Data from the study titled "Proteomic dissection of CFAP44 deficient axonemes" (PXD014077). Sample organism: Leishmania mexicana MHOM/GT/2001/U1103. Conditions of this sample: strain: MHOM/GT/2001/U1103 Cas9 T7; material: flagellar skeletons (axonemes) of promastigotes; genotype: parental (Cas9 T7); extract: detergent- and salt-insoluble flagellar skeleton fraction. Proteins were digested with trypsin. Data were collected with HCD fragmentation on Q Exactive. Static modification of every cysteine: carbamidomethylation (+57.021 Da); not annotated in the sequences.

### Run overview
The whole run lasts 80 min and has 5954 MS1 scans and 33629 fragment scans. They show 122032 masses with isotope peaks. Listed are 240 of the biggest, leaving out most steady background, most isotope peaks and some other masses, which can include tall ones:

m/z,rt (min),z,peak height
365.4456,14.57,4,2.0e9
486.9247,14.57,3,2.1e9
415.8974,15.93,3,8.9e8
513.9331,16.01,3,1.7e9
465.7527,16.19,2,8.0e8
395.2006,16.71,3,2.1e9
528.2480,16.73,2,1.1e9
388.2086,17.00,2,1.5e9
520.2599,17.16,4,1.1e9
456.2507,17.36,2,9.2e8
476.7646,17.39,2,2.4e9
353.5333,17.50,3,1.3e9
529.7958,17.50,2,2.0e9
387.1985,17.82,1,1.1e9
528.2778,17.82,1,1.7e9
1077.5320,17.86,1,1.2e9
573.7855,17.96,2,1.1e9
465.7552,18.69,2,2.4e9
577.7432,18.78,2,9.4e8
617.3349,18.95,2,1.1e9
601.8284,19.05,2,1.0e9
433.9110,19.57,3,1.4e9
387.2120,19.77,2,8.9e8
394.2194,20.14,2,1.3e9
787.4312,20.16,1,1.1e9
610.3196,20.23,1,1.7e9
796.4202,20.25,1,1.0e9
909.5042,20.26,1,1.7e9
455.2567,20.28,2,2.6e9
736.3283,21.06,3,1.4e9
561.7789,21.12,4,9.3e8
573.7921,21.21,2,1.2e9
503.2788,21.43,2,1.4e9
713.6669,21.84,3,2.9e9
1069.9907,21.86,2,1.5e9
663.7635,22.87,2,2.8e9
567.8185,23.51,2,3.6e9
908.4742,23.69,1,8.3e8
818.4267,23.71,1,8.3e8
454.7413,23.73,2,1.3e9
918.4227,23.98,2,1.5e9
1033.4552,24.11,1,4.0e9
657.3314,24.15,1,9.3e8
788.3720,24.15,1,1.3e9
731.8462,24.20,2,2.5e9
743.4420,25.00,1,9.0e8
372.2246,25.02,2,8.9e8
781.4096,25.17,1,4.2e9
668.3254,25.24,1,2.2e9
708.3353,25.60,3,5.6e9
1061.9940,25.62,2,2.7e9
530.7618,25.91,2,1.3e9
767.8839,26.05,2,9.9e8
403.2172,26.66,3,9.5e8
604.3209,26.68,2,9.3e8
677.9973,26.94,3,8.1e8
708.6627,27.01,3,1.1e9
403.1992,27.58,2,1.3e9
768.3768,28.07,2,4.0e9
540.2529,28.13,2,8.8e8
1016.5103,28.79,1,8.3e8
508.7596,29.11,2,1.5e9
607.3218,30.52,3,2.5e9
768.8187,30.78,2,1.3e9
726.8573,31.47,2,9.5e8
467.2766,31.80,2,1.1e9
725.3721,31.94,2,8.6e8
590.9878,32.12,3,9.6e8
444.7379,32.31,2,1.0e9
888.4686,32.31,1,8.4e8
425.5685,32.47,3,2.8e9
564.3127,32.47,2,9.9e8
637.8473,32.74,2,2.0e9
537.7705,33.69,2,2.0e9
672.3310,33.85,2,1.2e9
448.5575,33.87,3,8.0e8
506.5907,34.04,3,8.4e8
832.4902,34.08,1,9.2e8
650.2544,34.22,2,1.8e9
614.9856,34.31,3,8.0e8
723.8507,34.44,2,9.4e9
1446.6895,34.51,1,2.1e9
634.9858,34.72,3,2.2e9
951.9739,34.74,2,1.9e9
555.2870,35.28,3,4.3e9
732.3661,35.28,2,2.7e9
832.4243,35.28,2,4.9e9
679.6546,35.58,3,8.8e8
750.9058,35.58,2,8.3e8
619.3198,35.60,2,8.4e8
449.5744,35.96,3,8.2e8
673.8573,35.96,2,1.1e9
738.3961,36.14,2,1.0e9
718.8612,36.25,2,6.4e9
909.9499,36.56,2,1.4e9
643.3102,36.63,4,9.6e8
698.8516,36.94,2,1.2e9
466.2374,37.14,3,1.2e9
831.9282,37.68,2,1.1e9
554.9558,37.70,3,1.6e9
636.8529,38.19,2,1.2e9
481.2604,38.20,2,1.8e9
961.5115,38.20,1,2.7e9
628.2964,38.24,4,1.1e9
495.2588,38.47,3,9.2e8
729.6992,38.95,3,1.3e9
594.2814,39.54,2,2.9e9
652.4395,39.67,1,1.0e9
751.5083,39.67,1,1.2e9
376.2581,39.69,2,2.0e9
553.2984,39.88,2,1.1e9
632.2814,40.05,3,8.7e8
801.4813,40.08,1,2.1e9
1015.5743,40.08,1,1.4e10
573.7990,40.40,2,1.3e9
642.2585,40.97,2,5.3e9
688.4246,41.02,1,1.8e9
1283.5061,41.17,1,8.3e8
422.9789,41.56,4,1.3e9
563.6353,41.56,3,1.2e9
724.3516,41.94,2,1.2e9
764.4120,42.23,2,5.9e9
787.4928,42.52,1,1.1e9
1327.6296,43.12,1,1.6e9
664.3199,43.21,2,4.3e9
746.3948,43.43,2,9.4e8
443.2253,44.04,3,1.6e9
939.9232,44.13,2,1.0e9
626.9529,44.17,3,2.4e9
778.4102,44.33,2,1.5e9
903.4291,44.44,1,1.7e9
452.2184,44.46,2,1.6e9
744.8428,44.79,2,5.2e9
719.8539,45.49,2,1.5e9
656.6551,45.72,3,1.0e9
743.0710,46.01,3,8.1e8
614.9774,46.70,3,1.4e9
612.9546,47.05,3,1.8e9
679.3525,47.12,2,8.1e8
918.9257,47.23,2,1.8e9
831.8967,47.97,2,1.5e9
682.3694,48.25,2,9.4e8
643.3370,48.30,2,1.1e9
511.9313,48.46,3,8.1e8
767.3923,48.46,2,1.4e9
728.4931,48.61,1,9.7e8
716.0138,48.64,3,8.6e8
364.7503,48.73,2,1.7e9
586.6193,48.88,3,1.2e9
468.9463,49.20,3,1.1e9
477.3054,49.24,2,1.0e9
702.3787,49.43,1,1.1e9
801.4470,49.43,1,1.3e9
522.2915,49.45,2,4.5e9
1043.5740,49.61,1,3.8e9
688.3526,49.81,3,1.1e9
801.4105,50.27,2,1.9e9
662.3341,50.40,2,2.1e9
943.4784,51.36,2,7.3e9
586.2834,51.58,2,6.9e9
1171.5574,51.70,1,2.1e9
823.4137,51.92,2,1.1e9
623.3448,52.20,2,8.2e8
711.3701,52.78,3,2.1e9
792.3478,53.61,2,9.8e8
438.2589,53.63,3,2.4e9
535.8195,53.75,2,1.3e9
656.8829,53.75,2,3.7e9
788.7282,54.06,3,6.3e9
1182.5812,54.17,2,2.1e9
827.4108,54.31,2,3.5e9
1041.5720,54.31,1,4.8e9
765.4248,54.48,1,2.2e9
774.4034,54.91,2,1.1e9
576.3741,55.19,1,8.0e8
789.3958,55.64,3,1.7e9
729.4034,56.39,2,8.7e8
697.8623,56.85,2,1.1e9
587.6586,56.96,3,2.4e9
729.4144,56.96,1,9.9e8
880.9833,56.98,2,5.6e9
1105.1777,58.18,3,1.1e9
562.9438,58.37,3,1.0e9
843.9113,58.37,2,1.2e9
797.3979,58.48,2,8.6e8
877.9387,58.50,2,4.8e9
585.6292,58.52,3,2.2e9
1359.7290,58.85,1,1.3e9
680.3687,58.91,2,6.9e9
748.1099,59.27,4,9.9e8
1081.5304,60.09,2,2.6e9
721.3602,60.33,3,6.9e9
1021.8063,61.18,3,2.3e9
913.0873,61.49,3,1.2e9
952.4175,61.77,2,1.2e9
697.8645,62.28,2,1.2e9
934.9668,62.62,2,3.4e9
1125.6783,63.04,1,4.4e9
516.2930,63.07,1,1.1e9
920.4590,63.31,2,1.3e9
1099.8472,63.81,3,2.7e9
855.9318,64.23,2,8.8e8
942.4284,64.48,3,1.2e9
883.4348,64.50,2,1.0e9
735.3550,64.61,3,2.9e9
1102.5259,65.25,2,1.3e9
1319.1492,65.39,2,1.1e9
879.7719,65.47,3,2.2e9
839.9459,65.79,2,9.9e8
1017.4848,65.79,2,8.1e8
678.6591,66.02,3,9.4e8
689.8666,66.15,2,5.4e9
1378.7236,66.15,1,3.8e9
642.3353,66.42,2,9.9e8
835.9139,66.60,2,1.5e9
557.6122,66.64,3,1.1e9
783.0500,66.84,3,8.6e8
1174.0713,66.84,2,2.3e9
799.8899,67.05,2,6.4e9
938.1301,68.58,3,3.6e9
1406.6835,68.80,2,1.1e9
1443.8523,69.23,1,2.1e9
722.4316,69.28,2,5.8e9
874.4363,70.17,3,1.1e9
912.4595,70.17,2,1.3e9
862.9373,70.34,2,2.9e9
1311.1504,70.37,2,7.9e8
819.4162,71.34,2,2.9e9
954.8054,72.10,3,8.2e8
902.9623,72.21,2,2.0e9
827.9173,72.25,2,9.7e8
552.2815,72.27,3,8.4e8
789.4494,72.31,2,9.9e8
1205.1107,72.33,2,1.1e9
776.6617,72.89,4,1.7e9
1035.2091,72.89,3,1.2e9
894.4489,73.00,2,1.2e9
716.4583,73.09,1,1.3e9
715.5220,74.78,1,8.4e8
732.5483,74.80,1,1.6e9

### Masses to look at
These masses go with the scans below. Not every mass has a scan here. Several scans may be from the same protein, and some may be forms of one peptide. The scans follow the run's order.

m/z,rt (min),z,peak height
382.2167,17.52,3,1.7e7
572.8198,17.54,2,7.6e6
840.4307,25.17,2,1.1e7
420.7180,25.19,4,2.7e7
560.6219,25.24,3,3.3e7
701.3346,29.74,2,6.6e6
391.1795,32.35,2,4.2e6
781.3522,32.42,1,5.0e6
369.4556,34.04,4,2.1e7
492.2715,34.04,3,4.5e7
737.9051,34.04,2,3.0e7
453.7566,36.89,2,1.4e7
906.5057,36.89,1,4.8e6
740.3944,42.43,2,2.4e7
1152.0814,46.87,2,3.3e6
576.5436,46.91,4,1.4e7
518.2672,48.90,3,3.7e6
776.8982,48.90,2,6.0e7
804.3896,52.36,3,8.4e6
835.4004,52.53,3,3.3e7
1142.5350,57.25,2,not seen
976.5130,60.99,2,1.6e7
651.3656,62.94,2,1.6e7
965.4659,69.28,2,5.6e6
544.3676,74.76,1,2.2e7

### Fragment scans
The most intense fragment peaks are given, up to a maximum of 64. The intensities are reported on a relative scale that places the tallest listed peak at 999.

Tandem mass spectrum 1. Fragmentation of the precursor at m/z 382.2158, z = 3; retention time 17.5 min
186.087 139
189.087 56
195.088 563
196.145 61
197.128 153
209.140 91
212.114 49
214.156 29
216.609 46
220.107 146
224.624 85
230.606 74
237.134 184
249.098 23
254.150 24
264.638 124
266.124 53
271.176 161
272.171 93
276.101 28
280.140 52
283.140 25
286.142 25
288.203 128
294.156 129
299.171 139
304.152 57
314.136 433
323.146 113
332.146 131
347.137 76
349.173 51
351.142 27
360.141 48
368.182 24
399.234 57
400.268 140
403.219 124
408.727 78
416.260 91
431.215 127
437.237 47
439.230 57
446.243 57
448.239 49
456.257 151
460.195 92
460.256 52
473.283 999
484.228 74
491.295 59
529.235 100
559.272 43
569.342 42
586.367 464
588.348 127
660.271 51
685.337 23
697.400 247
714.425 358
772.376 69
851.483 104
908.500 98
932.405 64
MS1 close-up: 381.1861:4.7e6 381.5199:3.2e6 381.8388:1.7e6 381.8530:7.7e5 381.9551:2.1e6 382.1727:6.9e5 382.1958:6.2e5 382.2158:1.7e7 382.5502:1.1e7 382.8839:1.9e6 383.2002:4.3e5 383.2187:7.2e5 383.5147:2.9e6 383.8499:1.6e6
Annotation:
y4	473.283
int(HG)	195.088
y5	586.367
y6	714.425
y6-NH3	697.400
b2	237.134
y2-NH3	271.176
y4-NH3	456.257
int(GQ)	186.087
int(QLG)	299.171
int(HGH)	332.146
b3	294.156
y2	288.203
b4	431.215
a4	403.219
int(GHQ)	323.146
y7	851.483
y8	908.500
a2	209.140
y3	416.260
y8-NH3^2	446.243
y3-NH3	399.234
int(HQ)	266.124
b5^2	280.140
b5	559.272
y5-NH3	569.342
Proposed sequence: VHGHQLGQLR
How sure: 0.99
Source protein: Eukaryotic translation initiation factor 3 subunit I (LMXM_36_3880, E9ATH0)

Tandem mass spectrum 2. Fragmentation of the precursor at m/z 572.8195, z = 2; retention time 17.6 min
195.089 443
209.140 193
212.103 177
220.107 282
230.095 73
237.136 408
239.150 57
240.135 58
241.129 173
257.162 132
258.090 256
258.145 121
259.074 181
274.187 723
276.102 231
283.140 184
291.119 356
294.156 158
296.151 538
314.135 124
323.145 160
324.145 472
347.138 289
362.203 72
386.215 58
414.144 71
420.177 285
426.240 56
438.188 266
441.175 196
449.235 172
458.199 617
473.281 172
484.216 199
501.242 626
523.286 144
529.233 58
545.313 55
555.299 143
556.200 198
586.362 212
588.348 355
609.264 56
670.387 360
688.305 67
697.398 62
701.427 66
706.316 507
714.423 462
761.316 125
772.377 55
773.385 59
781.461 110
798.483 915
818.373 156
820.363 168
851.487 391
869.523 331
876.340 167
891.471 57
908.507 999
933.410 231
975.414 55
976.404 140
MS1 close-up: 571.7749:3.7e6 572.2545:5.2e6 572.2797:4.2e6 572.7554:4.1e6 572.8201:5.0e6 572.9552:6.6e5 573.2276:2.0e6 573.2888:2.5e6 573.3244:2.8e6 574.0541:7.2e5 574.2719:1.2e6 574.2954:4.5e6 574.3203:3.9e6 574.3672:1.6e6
The same neutral mass as scan 1, at another charge and at about the same time. The peaks in common include scan 1's b2, b3, y4, y5, y6, y7 and y8.
Annotation:
y8	908.507
y6	714.423
b2	237.136
y7	851.487
y5	586.362
a2	209.140
y4	473.281
int(GHQ)	323.145
b3	294.156
y9^2	523.286
y6-NH3	697.398
y8-NH3	891.471
y7^2	426.240
Proposed sequence: VHGHQLGQLR
How sure: 0.99
Source protein: Eukaryotic translation initiation factor 3 subunit I (LMXM_36_3880, E9ATH0)

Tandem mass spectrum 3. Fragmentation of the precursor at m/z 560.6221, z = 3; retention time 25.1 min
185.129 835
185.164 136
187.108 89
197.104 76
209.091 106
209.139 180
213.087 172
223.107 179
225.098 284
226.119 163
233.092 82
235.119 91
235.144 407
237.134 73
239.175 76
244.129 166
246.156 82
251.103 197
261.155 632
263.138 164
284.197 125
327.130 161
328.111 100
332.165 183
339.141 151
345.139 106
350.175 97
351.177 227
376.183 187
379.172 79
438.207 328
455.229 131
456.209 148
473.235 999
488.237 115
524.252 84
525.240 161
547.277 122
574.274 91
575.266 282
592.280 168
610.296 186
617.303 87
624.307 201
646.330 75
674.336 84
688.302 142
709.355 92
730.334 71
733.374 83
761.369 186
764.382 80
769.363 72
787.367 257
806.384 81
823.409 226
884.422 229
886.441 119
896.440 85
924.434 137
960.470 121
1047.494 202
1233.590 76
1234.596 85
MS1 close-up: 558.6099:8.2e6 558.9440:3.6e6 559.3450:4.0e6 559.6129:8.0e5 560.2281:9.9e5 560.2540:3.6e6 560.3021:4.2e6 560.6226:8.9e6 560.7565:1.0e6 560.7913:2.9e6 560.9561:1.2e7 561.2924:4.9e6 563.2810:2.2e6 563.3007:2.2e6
Annotation:
y4	473.235
b2	185.129
y2	261.155
int(VY-CO)	235.144
int(VSHN)	438.207
int(SH)	225.098
int(HNV)	351.177
y7	823.409
y9	1047.494
int(YS)	251.103
y3	376.183
y5	610.296
int(VH-CO)	209.139
int(YS-CO)	223.107
int(PD)	213.087
y5-H2O	592.280
y2-NH3	244.129
int(VY)	263.138
int(PDN)	327.130
int(SHN)	339.141
y4-NH3	456.209
y4-H2O	455.229
b3	284.197
y8	960.470
int(HNVH)	488.237
int(HP)	235.119
int(SV)	187.108
y11^2	617.303
y11+i	1234.596
y9^2	524.252
int(YS-H2O)	233.092
y7-NH3	806.384
y11	1233.590
int(SH-CO)	197.104
int(VH)	237.134
Proposed sequence: ALVYSVSHNVHPDNK
How sure: 0.99
Source protein: Isobutyryl-CoA dehydrogenase, mitochondrial (LMXM_27_0930, E9AYZ5)

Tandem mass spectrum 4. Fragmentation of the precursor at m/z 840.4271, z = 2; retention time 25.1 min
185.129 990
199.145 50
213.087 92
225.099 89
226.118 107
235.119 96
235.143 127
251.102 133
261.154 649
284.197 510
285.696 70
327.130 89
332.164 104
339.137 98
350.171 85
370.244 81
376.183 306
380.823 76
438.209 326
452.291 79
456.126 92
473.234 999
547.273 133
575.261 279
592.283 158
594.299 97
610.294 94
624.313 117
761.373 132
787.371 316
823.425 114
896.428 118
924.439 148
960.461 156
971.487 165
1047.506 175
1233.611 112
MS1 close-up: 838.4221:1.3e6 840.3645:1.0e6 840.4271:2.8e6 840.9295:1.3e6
The same neutral mass as scan 3, in a different charge state and at about the same time. Recurring here: scan 3's b3, y2, y3, y4, y5, y8, y9 and y11.
Annotation:
y4	473.234
b2	185.129
y2	261.154
b3	284.197
int(VSHN)	438.209
y3	376.183
y9	1047.506
b9	971.487
y5-H2O	592.283
y8	960.461
int(YS)	251.102
y11	1233.611
int(HP)	235.119
y5	610.294
int(PD)	213.087
int(SH)	225.099
int(PDN)	327.130
int(VYS)	350.171
Proposed sequence: ALVYSVSHNVHPDNK
How sure: 0.99
Source protein: Isobutyryl-CoA dehydrogenase, mitochondrial (LMXM_27_0930, E9AYZ5)

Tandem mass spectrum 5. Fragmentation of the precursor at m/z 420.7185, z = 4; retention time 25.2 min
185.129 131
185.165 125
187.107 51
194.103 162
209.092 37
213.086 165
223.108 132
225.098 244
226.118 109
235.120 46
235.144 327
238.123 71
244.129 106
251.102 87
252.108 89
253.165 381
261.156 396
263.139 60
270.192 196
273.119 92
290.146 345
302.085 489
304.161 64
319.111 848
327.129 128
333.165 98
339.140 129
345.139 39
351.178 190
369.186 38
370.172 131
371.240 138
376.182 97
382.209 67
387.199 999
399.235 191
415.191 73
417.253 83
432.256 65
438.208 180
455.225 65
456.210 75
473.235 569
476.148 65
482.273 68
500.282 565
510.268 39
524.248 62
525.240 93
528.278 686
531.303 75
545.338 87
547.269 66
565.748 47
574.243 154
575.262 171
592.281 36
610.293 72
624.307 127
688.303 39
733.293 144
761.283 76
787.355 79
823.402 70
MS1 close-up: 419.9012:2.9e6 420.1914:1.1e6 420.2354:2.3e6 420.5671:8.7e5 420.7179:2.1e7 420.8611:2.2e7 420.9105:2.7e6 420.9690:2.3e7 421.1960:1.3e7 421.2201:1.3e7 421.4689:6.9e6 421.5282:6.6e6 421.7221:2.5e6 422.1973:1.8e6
The same neutral mass as scan 3, in a different charge state and at about the same time. Recurring here: that scan's b2, y2, y3, y4, y5, y7 and y9^2.
Annotation:
y4	473.235
y2	261.156
b2	185.129
y2-NH3	244.129
y3	376.182
y4-NH3	456.210
y5	610.293
y7	823.402
y4-H2O	455.225
y9^2	524.248
y5-H2O	592.281
Proposed sequence: ALVYSVSHNVHPDNK
How sure: 0.99
Source protein: Isobutyryl-CoA dehydrogenase, mitochondrial (LMXM_27_0930, E9AYZ5)

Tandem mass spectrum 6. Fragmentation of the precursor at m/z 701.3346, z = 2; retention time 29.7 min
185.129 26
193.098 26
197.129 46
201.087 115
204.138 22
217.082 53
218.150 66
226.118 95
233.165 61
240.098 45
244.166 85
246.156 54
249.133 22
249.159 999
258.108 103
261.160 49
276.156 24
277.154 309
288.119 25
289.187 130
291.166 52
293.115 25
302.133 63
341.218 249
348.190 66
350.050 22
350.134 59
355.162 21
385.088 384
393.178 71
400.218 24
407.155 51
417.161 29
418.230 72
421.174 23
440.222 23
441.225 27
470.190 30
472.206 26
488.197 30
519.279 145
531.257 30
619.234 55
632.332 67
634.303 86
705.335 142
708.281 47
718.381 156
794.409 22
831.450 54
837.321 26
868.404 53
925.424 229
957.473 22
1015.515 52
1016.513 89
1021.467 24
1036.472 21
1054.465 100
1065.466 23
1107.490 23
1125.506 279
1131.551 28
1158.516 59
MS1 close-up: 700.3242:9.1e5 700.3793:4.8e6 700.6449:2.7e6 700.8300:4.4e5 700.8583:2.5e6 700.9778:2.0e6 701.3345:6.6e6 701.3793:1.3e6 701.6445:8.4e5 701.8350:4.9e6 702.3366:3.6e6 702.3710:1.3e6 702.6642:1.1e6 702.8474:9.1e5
Annotation:
a2	249.159
b2	277.154
y11	1125.506
y9	925.424
y5	519.279
y7	705.335
y3	289.187
int(AE)	201.087
int(AEG)	258.108
y10	1054.465
y6	634.303
y4	418.230
b3	348.190
y2	218.150
int(TEA)	302.133
int(EGY)	350.134
int(DT)	217.082
y8	868.404
int(GYAD)	407.155
int(AEG-H2O)	240.098
int(ADTE)	417.161
int(IA)	185.129
int(ADT)	288.119
y4-H2O	400.218
int(AEGY)	421.174
y11-H2O	1107.490
Proposed sequence: YIAEGYADTEAAK
How sure: 0.99
Source protein: Isobutyryl-CoA dehydrogenase, mitochondrial (LMXM_27_0930, E9AYZ5)

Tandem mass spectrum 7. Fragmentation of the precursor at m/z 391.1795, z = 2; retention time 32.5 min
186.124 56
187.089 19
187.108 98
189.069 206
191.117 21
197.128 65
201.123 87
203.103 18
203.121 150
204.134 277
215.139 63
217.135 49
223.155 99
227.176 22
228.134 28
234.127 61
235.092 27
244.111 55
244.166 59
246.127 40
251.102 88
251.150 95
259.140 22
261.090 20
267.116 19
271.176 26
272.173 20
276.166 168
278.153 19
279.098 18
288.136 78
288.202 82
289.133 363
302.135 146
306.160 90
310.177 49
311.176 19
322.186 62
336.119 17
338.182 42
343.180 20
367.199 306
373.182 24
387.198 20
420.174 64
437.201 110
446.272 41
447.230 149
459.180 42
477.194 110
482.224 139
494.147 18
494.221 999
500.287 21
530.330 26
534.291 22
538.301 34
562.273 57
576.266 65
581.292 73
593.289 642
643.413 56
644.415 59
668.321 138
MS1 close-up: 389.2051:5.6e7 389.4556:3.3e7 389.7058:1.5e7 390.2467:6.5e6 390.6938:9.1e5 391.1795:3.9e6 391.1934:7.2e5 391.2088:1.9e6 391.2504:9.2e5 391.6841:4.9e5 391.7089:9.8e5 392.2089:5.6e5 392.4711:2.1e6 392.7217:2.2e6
Annotation:
y4	494.221
y5	593.289
y2-NH3	289.133
b2	189.069
y3	437.201
y4-NH3	477.194
y2	306.160
b3	288.136
y5-NH3	576.266
y3-NH3	420.174
Proposed sequence: GMVGMMR
How sure: 0.98
Source protein: Isobutyryl-CoA dehydrogenase, mitochondrial (LMXM_27_0930, E9AYZ5)

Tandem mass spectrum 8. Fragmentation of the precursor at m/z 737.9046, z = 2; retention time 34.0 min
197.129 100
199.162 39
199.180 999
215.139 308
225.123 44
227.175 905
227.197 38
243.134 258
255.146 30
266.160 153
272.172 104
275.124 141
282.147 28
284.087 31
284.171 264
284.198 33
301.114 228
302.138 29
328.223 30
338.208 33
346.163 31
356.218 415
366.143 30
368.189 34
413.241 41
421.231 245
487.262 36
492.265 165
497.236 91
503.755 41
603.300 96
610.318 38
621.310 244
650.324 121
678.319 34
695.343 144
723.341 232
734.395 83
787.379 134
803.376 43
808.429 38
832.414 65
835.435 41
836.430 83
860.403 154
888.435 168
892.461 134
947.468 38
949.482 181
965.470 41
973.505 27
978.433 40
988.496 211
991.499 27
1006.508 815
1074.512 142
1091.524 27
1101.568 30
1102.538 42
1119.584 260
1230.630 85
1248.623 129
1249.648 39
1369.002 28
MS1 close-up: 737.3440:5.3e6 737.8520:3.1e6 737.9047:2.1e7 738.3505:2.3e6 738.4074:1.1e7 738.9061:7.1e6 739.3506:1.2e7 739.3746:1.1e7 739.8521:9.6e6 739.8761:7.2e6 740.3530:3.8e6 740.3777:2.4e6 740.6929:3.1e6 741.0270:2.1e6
Annotation:
a2	199.180
b2	227.175
y10	1006.508
b3	356.218
int(TI)	215.139
y2	284.171
y11	1119.584
int(LE)	243.134
y3	421.231
y5	621.310
y10-H2O	988.496
y9	949.482
y4	492.265
y2-H2O	266.160
int(HH)	275.124
y8	892.461
y12	1248.623
int(TI-H2O)	197.129
y5-H2O	603.300
y12-H2O	1230.630
y6	734.395
int(LE-H2O)	225.123
y7	835.435
int(LEIG)	413.241
y10^2	503.755
b3-H2O	338.208
int(AHH)	346.163
a3	328.223
y11-H2O	1101.568
Proposed sequence: LLEIGGGTIEAHHK
How sure: 0.99
Source protein: Isobutyryl-CoA dehydrogenase, mitochondrial (LMXM_27_0930, E9AYZ5)

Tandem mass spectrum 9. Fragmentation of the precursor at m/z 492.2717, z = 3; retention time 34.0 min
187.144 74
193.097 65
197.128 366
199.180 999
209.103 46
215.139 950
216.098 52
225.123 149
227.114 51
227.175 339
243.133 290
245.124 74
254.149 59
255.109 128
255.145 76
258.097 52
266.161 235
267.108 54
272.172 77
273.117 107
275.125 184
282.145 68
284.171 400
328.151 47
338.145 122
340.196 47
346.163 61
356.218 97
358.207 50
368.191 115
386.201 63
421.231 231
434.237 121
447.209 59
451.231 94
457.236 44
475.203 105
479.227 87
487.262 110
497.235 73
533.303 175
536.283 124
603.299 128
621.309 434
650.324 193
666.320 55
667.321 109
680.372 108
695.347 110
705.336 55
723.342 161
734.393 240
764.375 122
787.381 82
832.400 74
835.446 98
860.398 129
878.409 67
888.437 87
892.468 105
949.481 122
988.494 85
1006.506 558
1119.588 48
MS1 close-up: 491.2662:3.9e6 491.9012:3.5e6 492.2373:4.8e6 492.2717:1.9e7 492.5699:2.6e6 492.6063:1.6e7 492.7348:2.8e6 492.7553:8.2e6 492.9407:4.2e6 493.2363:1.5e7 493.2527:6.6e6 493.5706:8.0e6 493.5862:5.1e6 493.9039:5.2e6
Same neutral mass as scan 8, in a different charge state and at about the same time. The peaks in common include scan 8's y3, y5, y6, y7, y8, y9, y10 and y11.
Annotation:
a2	199.180
y10	1006.506
y5	621.309
y2	284.171
b2	227.175
y6	734.393
y2-H2O	266.161
y3	421.231
y5-H2O	603.299
y9	949.481
int(EAH)	338.145
int(GGGT)	273.117
y8	892.468
int(EAHH)	475.203
y7	835.446
b3	356.218
int(IEAH)	451.231
y10-H2O	988.494
int(AHH)	346.163
int(GGT)	216.098
y11	1119.588
Proposed sequence: LLEIGGGTIEAHHK
How sure: 0.99
Source protein: Isobutyryl-CoA dehydrogenase, mitochondrial (LMXM_27_0930, E9AYZ5)
Probably mixed in: NGEVWTHYTNPR [z=3] - y2 272.172, y4 487.262, y5 650.324, y6 787.381, y7 888.437

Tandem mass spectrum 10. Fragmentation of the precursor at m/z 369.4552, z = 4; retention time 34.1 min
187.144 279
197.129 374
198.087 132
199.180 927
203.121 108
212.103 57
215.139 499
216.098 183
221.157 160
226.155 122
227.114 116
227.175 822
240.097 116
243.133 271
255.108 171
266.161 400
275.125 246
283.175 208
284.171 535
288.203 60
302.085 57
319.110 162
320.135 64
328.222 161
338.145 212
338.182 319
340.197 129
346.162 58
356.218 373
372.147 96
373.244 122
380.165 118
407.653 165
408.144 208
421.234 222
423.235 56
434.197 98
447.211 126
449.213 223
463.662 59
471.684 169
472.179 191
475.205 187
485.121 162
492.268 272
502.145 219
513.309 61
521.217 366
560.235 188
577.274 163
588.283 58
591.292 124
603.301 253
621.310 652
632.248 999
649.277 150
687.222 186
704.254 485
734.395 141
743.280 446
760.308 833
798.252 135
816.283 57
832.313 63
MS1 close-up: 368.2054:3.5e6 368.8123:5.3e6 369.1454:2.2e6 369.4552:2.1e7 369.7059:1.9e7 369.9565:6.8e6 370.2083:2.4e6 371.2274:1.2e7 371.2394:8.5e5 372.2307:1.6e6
The same neutral mass as scan 9, in a different charge state and at about the same time. Shared peaks include scan 9's b2, b3, y2, y3, y5 and y6.
Annotation:
a2	199.180
b2	227.175
y5	621.310
y2	284.171
y2-H2O	266.161
b3	356.218
y4	492.268
y5-H2O	603.301
y3	421.234
int(EAH)	338.145
int(EAHH)	475.205
int(GGT)	216.098
a3	328.222
y6	734.395
int(GGT-H2O)	198.087
int(EAH-H2O)	320.135
int(AHH)	346.162
Proposed sequence: LLEIGGGTIEAHHK
How sure: 0.99
Source protein: Isobutyryl-CoA dehydrogenase, mitochondrial (LMXM_27_0930, E9AYZ5)

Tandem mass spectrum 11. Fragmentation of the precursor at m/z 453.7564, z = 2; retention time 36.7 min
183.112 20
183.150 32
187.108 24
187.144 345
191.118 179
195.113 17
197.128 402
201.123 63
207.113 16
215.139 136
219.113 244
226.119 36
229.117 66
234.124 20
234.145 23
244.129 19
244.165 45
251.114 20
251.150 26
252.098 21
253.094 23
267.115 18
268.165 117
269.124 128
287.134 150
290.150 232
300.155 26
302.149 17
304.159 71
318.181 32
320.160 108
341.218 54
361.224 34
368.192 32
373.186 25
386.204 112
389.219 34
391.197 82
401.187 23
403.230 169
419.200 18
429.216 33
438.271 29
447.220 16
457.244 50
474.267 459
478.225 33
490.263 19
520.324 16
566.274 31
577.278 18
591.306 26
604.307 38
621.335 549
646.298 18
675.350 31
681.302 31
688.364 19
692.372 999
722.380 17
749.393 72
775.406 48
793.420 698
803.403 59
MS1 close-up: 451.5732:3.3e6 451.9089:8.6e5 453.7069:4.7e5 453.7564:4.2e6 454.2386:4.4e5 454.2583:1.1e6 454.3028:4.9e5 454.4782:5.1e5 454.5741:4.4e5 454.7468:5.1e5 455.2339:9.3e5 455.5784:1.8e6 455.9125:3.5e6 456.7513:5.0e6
Annotation:
y6	692.372
y7	793.420
y5	621.335
y4	474.267
b2-H2O	197.128
a2	187.144
int(AF)	219.113
int(AFA)	290.150
int(AF-CO)	191.118
y3	403.230
y2-NH3	287.134
b2	215.139
b3-H2O	268.165
y3-NH3	386.204
int(TAF)	320.160
int(TAFA)	391.197
y2	304.159
int(VE)	229.117
int(VE-CO)	201.123
y4-NH3	457.244
y7-H2O	775.406
y5-NH3	604.307
int(AFAV)	389.219
int(FAV)	318.181
y6-NH3	675.350
int(AVE)	300.155
int(TAF-H2O)	302.149
int(FAVE)	447.220
Proposed sequence: ITAFAVER
How sure: 0.99
Source protein: Isobutyryl-CoA dehydrogenase, mitochondrial (LMXM_27_0930, E9AYZ5)

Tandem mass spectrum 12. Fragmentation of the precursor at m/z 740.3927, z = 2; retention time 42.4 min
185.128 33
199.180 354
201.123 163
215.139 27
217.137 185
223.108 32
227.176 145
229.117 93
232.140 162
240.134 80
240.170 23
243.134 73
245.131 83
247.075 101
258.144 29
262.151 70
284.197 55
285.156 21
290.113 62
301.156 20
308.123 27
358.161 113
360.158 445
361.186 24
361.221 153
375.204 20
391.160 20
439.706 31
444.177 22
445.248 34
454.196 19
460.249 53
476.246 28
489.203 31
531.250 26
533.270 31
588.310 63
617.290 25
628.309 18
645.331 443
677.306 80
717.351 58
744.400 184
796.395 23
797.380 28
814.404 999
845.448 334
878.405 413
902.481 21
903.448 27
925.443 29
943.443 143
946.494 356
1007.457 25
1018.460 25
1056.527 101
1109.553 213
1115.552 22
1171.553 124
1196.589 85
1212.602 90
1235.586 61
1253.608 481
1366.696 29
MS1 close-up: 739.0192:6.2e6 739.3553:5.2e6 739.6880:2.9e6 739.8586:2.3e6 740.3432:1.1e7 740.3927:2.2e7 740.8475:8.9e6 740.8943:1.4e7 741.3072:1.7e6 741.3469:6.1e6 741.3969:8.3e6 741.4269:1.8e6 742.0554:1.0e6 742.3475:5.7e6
Annotation:
y12	1253.608
y6	645.331
y9	946.494
a2	199.180
y8	845.448
y10	1109.553
y7	744.400
int(TV)	201.123
y2	232.140
b2	227.176
int(VE)	229.117
y11	1196.589
int(LGS-H2O)	240.134
y5	588.310
int(GSY-H2O)	290.113
b3	284.197
y4	460.249
int(LGS)	258.144
y13	1366.696
int(GSY)	308.123
y3	361.186
int(VGQ)	285.156
y6-NH3	628.309
Proposed sequence: LLGSYTTVGQVEGR
How sure: 0.99
Source protein: Eukaryotic translation initiation factor 3 subunit I (LMXM_36_3880, E9ATH0)

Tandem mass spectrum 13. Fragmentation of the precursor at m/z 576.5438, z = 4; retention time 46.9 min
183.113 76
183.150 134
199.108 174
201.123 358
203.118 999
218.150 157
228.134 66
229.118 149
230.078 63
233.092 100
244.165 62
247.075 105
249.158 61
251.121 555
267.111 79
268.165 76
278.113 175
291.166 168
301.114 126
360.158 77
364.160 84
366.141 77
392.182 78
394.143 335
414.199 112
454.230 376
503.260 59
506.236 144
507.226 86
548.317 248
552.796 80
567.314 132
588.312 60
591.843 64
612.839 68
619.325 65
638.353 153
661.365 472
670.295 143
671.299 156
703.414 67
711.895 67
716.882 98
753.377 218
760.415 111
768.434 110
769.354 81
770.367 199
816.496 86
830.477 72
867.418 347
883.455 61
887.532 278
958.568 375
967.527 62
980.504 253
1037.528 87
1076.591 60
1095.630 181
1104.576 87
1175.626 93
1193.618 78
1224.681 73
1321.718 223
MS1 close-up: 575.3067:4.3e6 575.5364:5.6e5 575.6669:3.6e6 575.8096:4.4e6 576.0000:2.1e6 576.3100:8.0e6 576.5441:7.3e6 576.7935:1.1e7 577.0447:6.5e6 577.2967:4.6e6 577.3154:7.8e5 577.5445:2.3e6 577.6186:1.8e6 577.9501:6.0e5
Annotation:
a2	251.121
y12^2	661.365
y9	958.568
y2-NH3	201.123
b3	394.143
y8	887.532
y10^2	548.317
y12	1321.718
y10	1095.630
y2	218.150
int(PEHAA)	506.236
b5	670.295
y14^2	760.415
y7	816.496
b4	507.226
int(PEH)	364.160
int(DLY)	392.182
int(MDL)	360.158
y11	1224.681
y11^2	612.839
y13^2	711.895
y6	703.414
int(PEHAAL)	619.325
Proposed sequence: FMDLYNPTPEHAALRETVAK
How sure: 0.99
Source protein: Isobutyryl-CoA dehydrogenase, mitochondrial (LMXM_27_0930, E9AYZ5)

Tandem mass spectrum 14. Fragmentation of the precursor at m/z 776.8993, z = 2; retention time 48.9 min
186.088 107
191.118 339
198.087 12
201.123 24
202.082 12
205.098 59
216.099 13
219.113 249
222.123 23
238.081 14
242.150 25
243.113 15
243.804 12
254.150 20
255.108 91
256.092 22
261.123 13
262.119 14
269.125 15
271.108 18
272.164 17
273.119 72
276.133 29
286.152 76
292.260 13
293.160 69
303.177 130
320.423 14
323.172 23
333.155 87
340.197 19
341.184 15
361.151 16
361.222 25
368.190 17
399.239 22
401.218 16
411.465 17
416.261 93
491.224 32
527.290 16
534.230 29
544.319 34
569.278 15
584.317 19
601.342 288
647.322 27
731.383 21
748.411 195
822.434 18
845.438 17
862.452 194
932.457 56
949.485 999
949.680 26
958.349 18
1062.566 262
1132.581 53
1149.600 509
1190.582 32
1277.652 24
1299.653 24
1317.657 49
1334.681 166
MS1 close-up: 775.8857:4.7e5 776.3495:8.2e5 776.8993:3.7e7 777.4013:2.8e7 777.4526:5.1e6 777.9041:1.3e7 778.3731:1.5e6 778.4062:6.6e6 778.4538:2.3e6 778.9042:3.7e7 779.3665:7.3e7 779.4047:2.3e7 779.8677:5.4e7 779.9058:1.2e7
Annotation:
y8	949.485
y10	1149.600
a2	191.118
y5	601.342
y9	1062.566
b2	219.113
y6	748.411
y7	862.452
y12	1334.681
y2	303.177
int(GQ)	186.088
y3	416.261
int(GQS-H2O)	255.108
int(FGQ)	333.155
y2-NH3	286.152
int(GQS)	273.119
int(FG)	205.098
y8-NH3	932.457
y10-NH3	1132.581
y12-NH3	1317.657
y4	544.319
b5	491.224
b3	276.133
int(QI)	242.150
int(SI)	201.123
y11	1277.652
y6-NH3	731.383
y5-NH3	584.317
y4-NH3	527.290
int(NF)	262.119
int(QS)	216.099
int(QS-H2O)	198.087
int(SN)	202.082
Proposed sequence: AFGQSISNFGQIQR
How sure: 0.99
Source protein: Isobutyryl-CoA dehydrogenase, mitochondrial (LMXM_27_0930, E9AYZ5)

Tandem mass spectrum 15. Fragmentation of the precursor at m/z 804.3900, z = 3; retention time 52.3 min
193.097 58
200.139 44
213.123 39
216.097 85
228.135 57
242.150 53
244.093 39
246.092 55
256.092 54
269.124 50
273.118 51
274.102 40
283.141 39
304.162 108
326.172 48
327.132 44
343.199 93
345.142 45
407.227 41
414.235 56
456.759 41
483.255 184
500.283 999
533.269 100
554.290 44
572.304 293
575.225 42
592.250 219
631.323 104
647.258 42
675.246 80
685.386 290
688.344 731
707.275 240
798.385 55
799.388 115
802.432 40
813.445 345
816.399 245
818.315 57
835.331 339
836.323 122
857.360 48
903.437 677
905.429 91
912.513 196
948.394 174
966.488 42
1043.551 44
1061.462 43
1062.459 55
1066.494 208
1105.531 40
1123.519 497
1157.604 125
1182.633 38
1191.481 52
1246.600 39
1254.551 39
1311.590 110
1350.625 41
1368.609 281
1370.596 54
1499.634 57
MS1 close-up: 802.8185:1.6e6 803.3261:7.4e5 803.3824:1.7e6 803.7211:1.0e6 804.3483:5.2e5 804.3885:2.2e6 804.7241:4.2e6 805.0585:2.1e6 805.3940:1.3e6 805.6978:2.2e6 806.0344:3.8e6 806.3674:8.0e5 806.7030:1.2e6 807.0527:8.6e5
Annotation:
y4	500.283
y6	688.344
y8	903.437
y10	1123.519
b8	813.445
b6	572.304
b7	685.386
y13	1368.609
y7	816.399
y9	1066.494
b9	912.513
b5-H2O	483.255
b12	1157.604
y7-NH3	799.388
y12	1311.590
y2	304.162
y5	631.323
b7^2	343.199
int(SQ)	216.097
y14	1499.634
int(QV)	228.135
b4	414.235
int(MGG)	246.092
b16^2	798.385
int(ADS-H2O)	256.092
int(IQ)	242.150
int(SQG)	273.118
int(PVE)	326.172
int(ADSA)	345.142
int(QV-CO)	200.139
b6-H2O	554.290
b10	1043.551
b8^2	407.227
b9^2	456.759
int(ADS)	274.102
y11	1254.551
Proposed sequence: KVADSAIQVMGGMGYSQGMPVER
How sure: 0.99
Source protein: Isobutyryl-CoA dehydrogenase, mitochondrial (LMXM_27_0930, E9AYZ5)

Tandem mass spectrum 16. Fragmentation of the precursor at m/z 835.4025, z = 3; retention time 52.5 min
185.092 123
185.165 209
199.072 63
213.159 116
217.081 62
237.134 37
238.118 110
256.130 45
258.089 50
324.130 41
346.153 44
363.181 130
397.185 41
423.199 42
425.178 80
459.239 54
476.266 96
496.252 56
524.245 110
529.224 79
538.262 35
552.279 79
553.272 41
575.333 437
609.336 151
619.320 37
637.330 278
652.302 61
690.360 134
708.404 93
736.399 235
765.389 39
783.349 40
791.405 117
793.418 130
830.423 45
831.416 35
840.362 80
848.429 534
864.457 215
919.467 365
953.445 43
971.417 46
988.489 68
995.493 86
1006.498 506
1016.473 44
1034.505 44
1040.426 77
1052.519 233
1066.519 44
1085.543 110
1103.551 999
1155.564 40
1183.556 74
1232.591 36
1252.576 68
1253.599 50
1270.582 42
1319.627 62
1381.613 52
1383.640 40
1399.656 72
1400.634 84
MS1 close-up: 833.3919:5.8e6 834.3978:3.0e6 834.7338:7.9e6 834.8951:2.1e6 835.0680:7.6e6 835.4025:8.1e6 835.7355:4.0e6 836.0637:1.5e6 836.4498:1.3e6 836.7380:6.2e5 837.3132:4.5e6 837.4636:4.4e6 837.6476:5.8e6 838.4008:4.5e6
Annotation:
y11	1103.551
y8	848.429
y10	1006.498
y5	575.333
y9	919.467
b6	637.330
b7	736.399
b11	1052.519
b9	864.457
a2	185.165
a6	609.336
y6	690.360
y3	363.181
b8	793.418
int(PS)	185.092
y7	791.405
b2	213.159
int(PSA-H2O)	238.118
y11-H2O	1085.543
y4	476.266
a7	708.404
b10	995.493
int(TGEH)	425.178
y11^2	552.279
int(PSAGTD)	529.224
b12	1183.556
y10-H2O	988.489
b13-H2O	1252.576
int(SE-H2O)	199.072
int(SE)	217.081
y13	1319.627
y4-NH3	459.239
b14-H2O	1381.613
int(PSA)	256.130
y8-H2O	830.423
b11-H2O	1034.505
y3-NH3	346.153
b13	1270.582
int(GEHV)	423.199
int(GEH)	324.130
a12	1155.564
int(HV)	237.134
b6-H2O	619.320
y12	1232.591
Proposed sequence: VLTGEHVGAMGMSEPSAGTDVLGMR via the M+2 peak
How sure: 0.99
Source protein: Isobutyryl-CoA dehydrogenase, mitochondrial (LMXM_27_0930, E9AYZ5)

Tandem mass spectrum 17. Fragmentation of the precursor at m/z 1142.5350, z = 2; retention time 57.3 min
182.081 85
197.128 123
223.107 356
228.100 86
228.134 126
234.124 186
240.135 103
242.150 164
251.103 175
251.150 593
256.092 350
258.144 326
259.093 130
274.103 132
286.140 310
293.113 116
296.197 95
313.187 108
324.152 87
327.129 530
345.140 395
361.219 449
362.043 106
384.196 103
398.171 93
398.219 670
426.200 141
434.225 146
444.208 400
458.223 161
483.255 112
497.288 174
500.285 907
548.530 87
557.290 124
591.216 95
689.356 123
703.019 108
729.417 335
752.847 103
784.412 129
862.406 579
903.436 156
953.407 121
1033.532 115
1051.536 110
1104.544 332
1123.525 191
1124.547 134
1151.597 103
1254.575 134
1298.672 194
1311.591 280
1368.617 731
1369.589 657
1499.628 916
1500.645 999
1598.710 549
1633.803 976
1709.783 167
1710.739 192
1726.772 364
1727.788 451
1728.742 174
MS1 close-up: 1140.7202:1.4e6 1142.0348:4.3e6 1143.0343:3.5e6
Annotation:
y14	1499.628
y4	500.285
y13	1368.617
y15	1598.710
y16+i	1727.788
b5	444.208
int(ADSA)	345.140
y16	1726.772
int(ADS-H2O)	256.092
a3	258.144
b3	286.140
y12	1311.591
y10	1123.525
y8	903.436
b5-H2O	426.200
y11	1254.575
int(ADS)	274.103
b8	784.412
b6	557.290
y4-NH3	483.255
int(AIQ)	313.187
Proposed sequence: VADSAIQVMGGMGYSQGMPVER via the M+1 peak
How sure: 0.99
Source protein: Isobutyryl-CoA dehydrogenase, mitochondrial (LMXM_27_0930, E9AYZ5)

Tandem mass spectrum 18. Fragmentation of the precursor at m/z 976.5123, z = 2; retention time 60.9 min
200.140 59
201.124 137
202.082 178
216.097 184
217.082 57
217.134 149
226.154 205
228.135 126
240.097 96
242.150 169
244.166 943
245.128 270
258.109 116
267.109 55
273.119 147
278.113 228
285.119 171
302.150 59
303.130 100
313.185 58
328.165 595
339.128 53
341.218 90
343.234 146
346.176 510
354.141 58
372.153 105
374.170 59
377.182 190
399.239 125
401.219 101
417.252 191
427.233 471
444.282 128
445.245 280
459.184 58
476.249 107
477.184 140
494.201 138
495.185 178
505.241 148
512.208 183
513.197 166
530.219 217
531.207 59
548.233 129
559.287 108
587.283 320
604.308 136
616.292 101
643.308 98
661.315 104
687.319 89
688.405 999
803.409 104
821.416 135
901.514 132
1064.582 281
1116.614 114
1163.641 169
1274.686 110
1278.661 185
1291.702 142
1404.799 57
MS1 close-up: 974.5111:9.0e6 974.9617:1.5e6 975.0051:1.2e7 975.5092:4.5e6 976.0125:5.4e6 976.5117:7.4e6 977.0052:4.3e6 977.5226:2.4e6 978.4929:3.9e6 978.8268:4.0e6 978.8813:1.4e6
Annotation:
y6	688.405
y2	244.166
int(PFT-H2O)	328.165
int(PFT)	346.176
y9	1064.582
int(VPFT)	445.245
b6-H2O	530.219
y2-H2O	226.154
int(VYN)	377.182
int(STN-H2O)	285.119
y10	1163.641
int(QVYN)	505.241
int(NSA)	273.119
y3	343.234
y11	1291.702
y8	901.514
b6	548.233
y4	444.282
b3-H2O	258.109
y11-NH3	1274.686
int(VYNV)	476.249
b4-H2O	372.153
b7	661.315
int(STN)	303.130
b7-H2O	643.308
int(IQV)	341.218
b6-NH3	531.207
int(TNSA)	374.170
int(AIQ)	313.185
b5-H2O	459.184
y12	1404.799
Proposed sequence: SSTNSAIQVYNVPFTVPK
How sure: 0.99
Source protein: Eukaryotic translation initiation factor 3 subunit I (LMXM_36_3880, E9ATH0)

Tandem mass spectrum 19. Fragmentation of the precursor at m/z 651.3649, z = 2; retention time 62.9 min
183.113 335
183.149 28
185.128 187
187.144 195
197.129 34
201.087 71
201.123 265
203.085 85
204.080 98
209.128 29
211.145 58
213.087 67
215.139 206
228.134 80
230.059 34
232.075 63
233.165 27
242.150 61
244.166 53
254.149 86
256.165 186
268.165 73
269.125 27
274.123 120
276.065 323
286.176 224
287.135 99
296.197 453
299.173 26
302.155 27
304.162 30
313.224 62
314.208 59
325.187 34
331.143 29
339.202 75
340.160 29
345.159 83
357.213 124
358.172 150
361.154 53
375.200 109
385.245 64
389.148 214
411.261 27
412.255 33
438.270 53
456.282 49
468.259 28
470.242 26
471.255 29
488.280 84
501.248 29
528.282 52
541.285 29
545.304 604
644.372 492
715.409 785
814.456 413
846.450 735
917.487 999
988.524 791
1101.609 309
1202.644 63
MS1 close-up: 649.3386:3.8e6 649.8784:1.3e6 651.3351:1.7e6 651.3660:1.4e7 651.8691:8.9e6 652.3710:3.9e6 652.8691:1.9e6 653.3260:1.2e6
Annotation:
y9	917.487
y10	988.524
y7	715.409
y8	846.450
y5	545.304
y6	644.372
b3-H2O	296.197
b9	814.456
b2-H2O	183.113
y11	1101.609
b2	201.123
int(TLA)	286.176
int(TL)	215.139
int(TL-CO)	187.144
int(LA)	185.128
int(LAA)	256.165
y3-NH3	358.172
int(TLAA)	357.213
int(AAM)	274.123
y3	375.200
y2-NH3	287.135
int(AM)	203.085
y4	488.280
int(AAMA)	345.159
int(AVG)	228.134
int(TLA-H2O)	268.165
int(AE)	201.087
b4	385.245
int(GIA)	242.150
b3	314.208
b5-H2O	438.270
y5-NH3	528.282
b5	456.282
int(TL-H2O)	197.129
y2	304.162
y4-NH3	471.255
int(MAV)	302.155
Proposed sequence: VTLAAMAVGIAER
How sure: 0.99
Source protein: Isobutyryl-CoA dehydrogenase, mitochondrial (LMXM_27_0930, E9AYZ5)

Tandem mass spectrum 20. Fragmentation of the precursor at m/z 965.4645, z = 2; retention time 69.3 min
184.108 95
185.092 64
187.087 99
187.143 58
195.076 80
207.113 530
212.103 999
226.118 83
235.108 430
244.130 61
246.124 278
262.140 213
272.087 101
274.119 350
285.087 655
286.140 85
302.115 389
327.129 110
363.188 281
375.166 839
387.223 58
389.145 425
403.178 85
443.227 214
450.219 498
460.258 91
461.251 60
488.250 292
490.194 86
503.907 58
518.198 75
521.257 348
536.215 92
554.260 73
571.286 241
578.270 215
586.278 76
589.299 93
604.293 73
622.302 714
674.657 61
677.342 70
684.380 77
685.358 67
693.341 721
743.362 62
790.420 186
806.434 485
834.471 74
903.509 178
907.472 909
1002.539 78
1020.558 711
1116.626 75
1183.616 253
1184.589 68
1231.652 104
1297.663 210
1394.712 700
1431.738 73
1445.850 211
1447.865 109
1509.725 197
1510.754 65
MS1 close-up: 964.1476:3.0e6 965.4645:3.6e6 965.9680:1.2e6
Annotation:
int(PN)	212.103
y9	907.472
int(PNY)	375.166
y7	693.341
y6	622.302
y10	1020.558
y13	1394.712
a2	207.113
y4	450.219
y8	806.434
b2	235.108
int(SWD)	389.145
int(WD)	302.115
int(SW)	274.119
y5	521.257
int(PNYL)	488.250
y3	363.188
int(SW-CO)	246.124
y11	1183.616
y2	262.140
y12	1297.663
int(DPN)	327.129
int(PN-CO)	184.108
int(PNYLT)	589.299
b4	536.215
int(DPNY)	490.194
b3-H2O	403.178
y10-H2O	1002.539
b4-H2O	518.198
y6-H2O	604.293
y2-H2O	244.130
int(TLAT)	387.223
Proposed sequence: FSWDPNYLTLATASTDK
How sure: 0.99
Source protein: Eukaryotic translation initiation factor 3 subunit I (LMXM_36_3880, E9ATH0)

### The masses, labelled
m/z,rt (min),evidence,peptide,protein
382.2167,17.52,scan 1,VHGHQLGQLR,Eukaryotic translation initiation factor 3 subunit I (E9ATH0)
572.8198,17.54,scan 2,VHGHQLGQLR,Eukaryotic translation initiation factor 3 subunit I (E9ATH0)
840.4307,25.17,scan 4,ALVYSVSHNVHPDNK,"Isobutyryl-CoA dehydrogenase, mitochondrial (E9AYZ5)"
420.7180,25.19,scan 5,ALVYSVSHNVHPDNK,"Isobutyryl-CoA dehydrogenase, mitochondrial (E9AYZ5)"
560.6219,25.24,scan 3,ALVYSVSHNVHPDNK,"Isobutyryl-CoA dehydrogenase, mitochondrial (E9AYZ5)"
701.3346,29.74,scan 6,YIAEGYADTEAAK,"Isobutyryl-CoA dehydrogenase, mitochondrial (E9AYZ5)"
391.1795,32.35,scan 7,GMVGMMR,"Isobutyryl-CoA dehydrogenase, mitochondrial (E9AYZ5)"
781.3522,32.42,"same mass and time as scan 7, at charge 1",GMVGMMR,"Isobutyryl-CoA dehydrogenase, mitochondrial (E9AYZ5)"
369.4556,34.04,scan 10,LLEIGGGTIEAHHK,"Isobutyryl-CoA dehydrogenase, mitochondrial (E9AYZ5)"
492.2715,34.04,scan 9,LLEIGGGTIEAHHK,"Isobutyryl-CoA dehydrogenase, mitochondrial (E9AYZ5)"
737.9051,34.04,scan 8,LLEIGGGTIEAHHK,"Isobutyryl-CoA dehydrogenase, mitochondrial (E9AYZ5)"
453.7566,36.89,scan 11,ITAFAVER,"Isobutyryl-CoA dehydrogenase, mitochondrial (E9AYZ5)"
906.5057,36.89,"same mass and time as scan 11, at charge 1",ITAFAVER,"Isobutyryl-CoA dehydrogenase, mitochondrial (E9AYZ5)"
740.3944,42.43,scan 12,LLGSYTTVGQVEGR,Eukaryotic translation initiation factor 3 subunit I (E9ATH0)
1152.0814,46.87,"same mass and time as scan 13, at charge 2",FMDLYNPTPEHAALRETVAK,"Isobutyryl-CoA dehydrogenase, mitochondrial (E9AYZ5)"
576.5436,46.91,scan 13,FMDLYNPTPEHAALRETVAK,"Isobutyryl-CoA dehydrogenase, mitochondrial (E9AYZ5)"
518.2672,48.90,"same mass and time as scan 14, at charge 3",AFGQSISNFGQIQR,"Isobutyryl-CoA dehydrogenase, mitochondrial (E9AYZ5)"
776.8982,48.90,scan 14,AFGQSISNFGQIQR,"Isobutyryl-CoA dehydrogenase, mitochondrial (E9AYZ5)"
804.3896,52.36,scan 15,KVADSAIQVMGGMGYSQGMPVER,"Isobutyryl-CoA dehydrogenase, mitochondrial (E9AYZ5)"
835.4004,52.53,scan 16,VLTGEHVGAMGMSEPSAGTDVLGMR via the M+2 peak,"Isobutyryl-CoA dehydrogenase, mitochondrial (E9AYZ5)"
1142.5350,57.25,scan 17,VADSAIQVMGGMGYSQGMPVER via the M+1 peak,"Isobutyryl-CoA dehydrogenase, mitochondrial (E9AYZ5)"
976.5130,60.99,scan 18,SSTNSAIQVYNVPFTVPK,Eukaryotic translation initiation factor 3 subunit I (E9ATH0)
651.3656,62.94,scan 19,VTLAAMAVGIAER,"Isobutyryl-CoA dehydrogenase, mitochondrial (E9AYZ5)"
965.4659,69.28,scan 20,FSWDPNYLTLATASTDK,Eukaryotic translation initiation factor 3 subunit I (E9ATH0)
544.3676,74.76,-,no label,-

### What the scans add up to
- Scans 1, 2, 12, 18 and 20: 4 peptides of Eukaryotic translation initiation factor 3 subunit I (LMXM_36_3880, E9ATH0). These scans cover residues 52-65, 133-150, 221-237 and 299-308 of its 356 residues.
- Scans 3, 4, 5, 6, 7, 8, 9, 10, 11, 13, 14, 15, 16, 17 and 19: 11 peptides of Isobutyryl-CoA dehydrogenase, mitochondrial (LMXM_27_0930, E9AYZ5). These scans cover residues 31-50, 146-170, 209-216, 259-265, 272-284, 298-339, 357-379 and 386-399 of its 410 residues.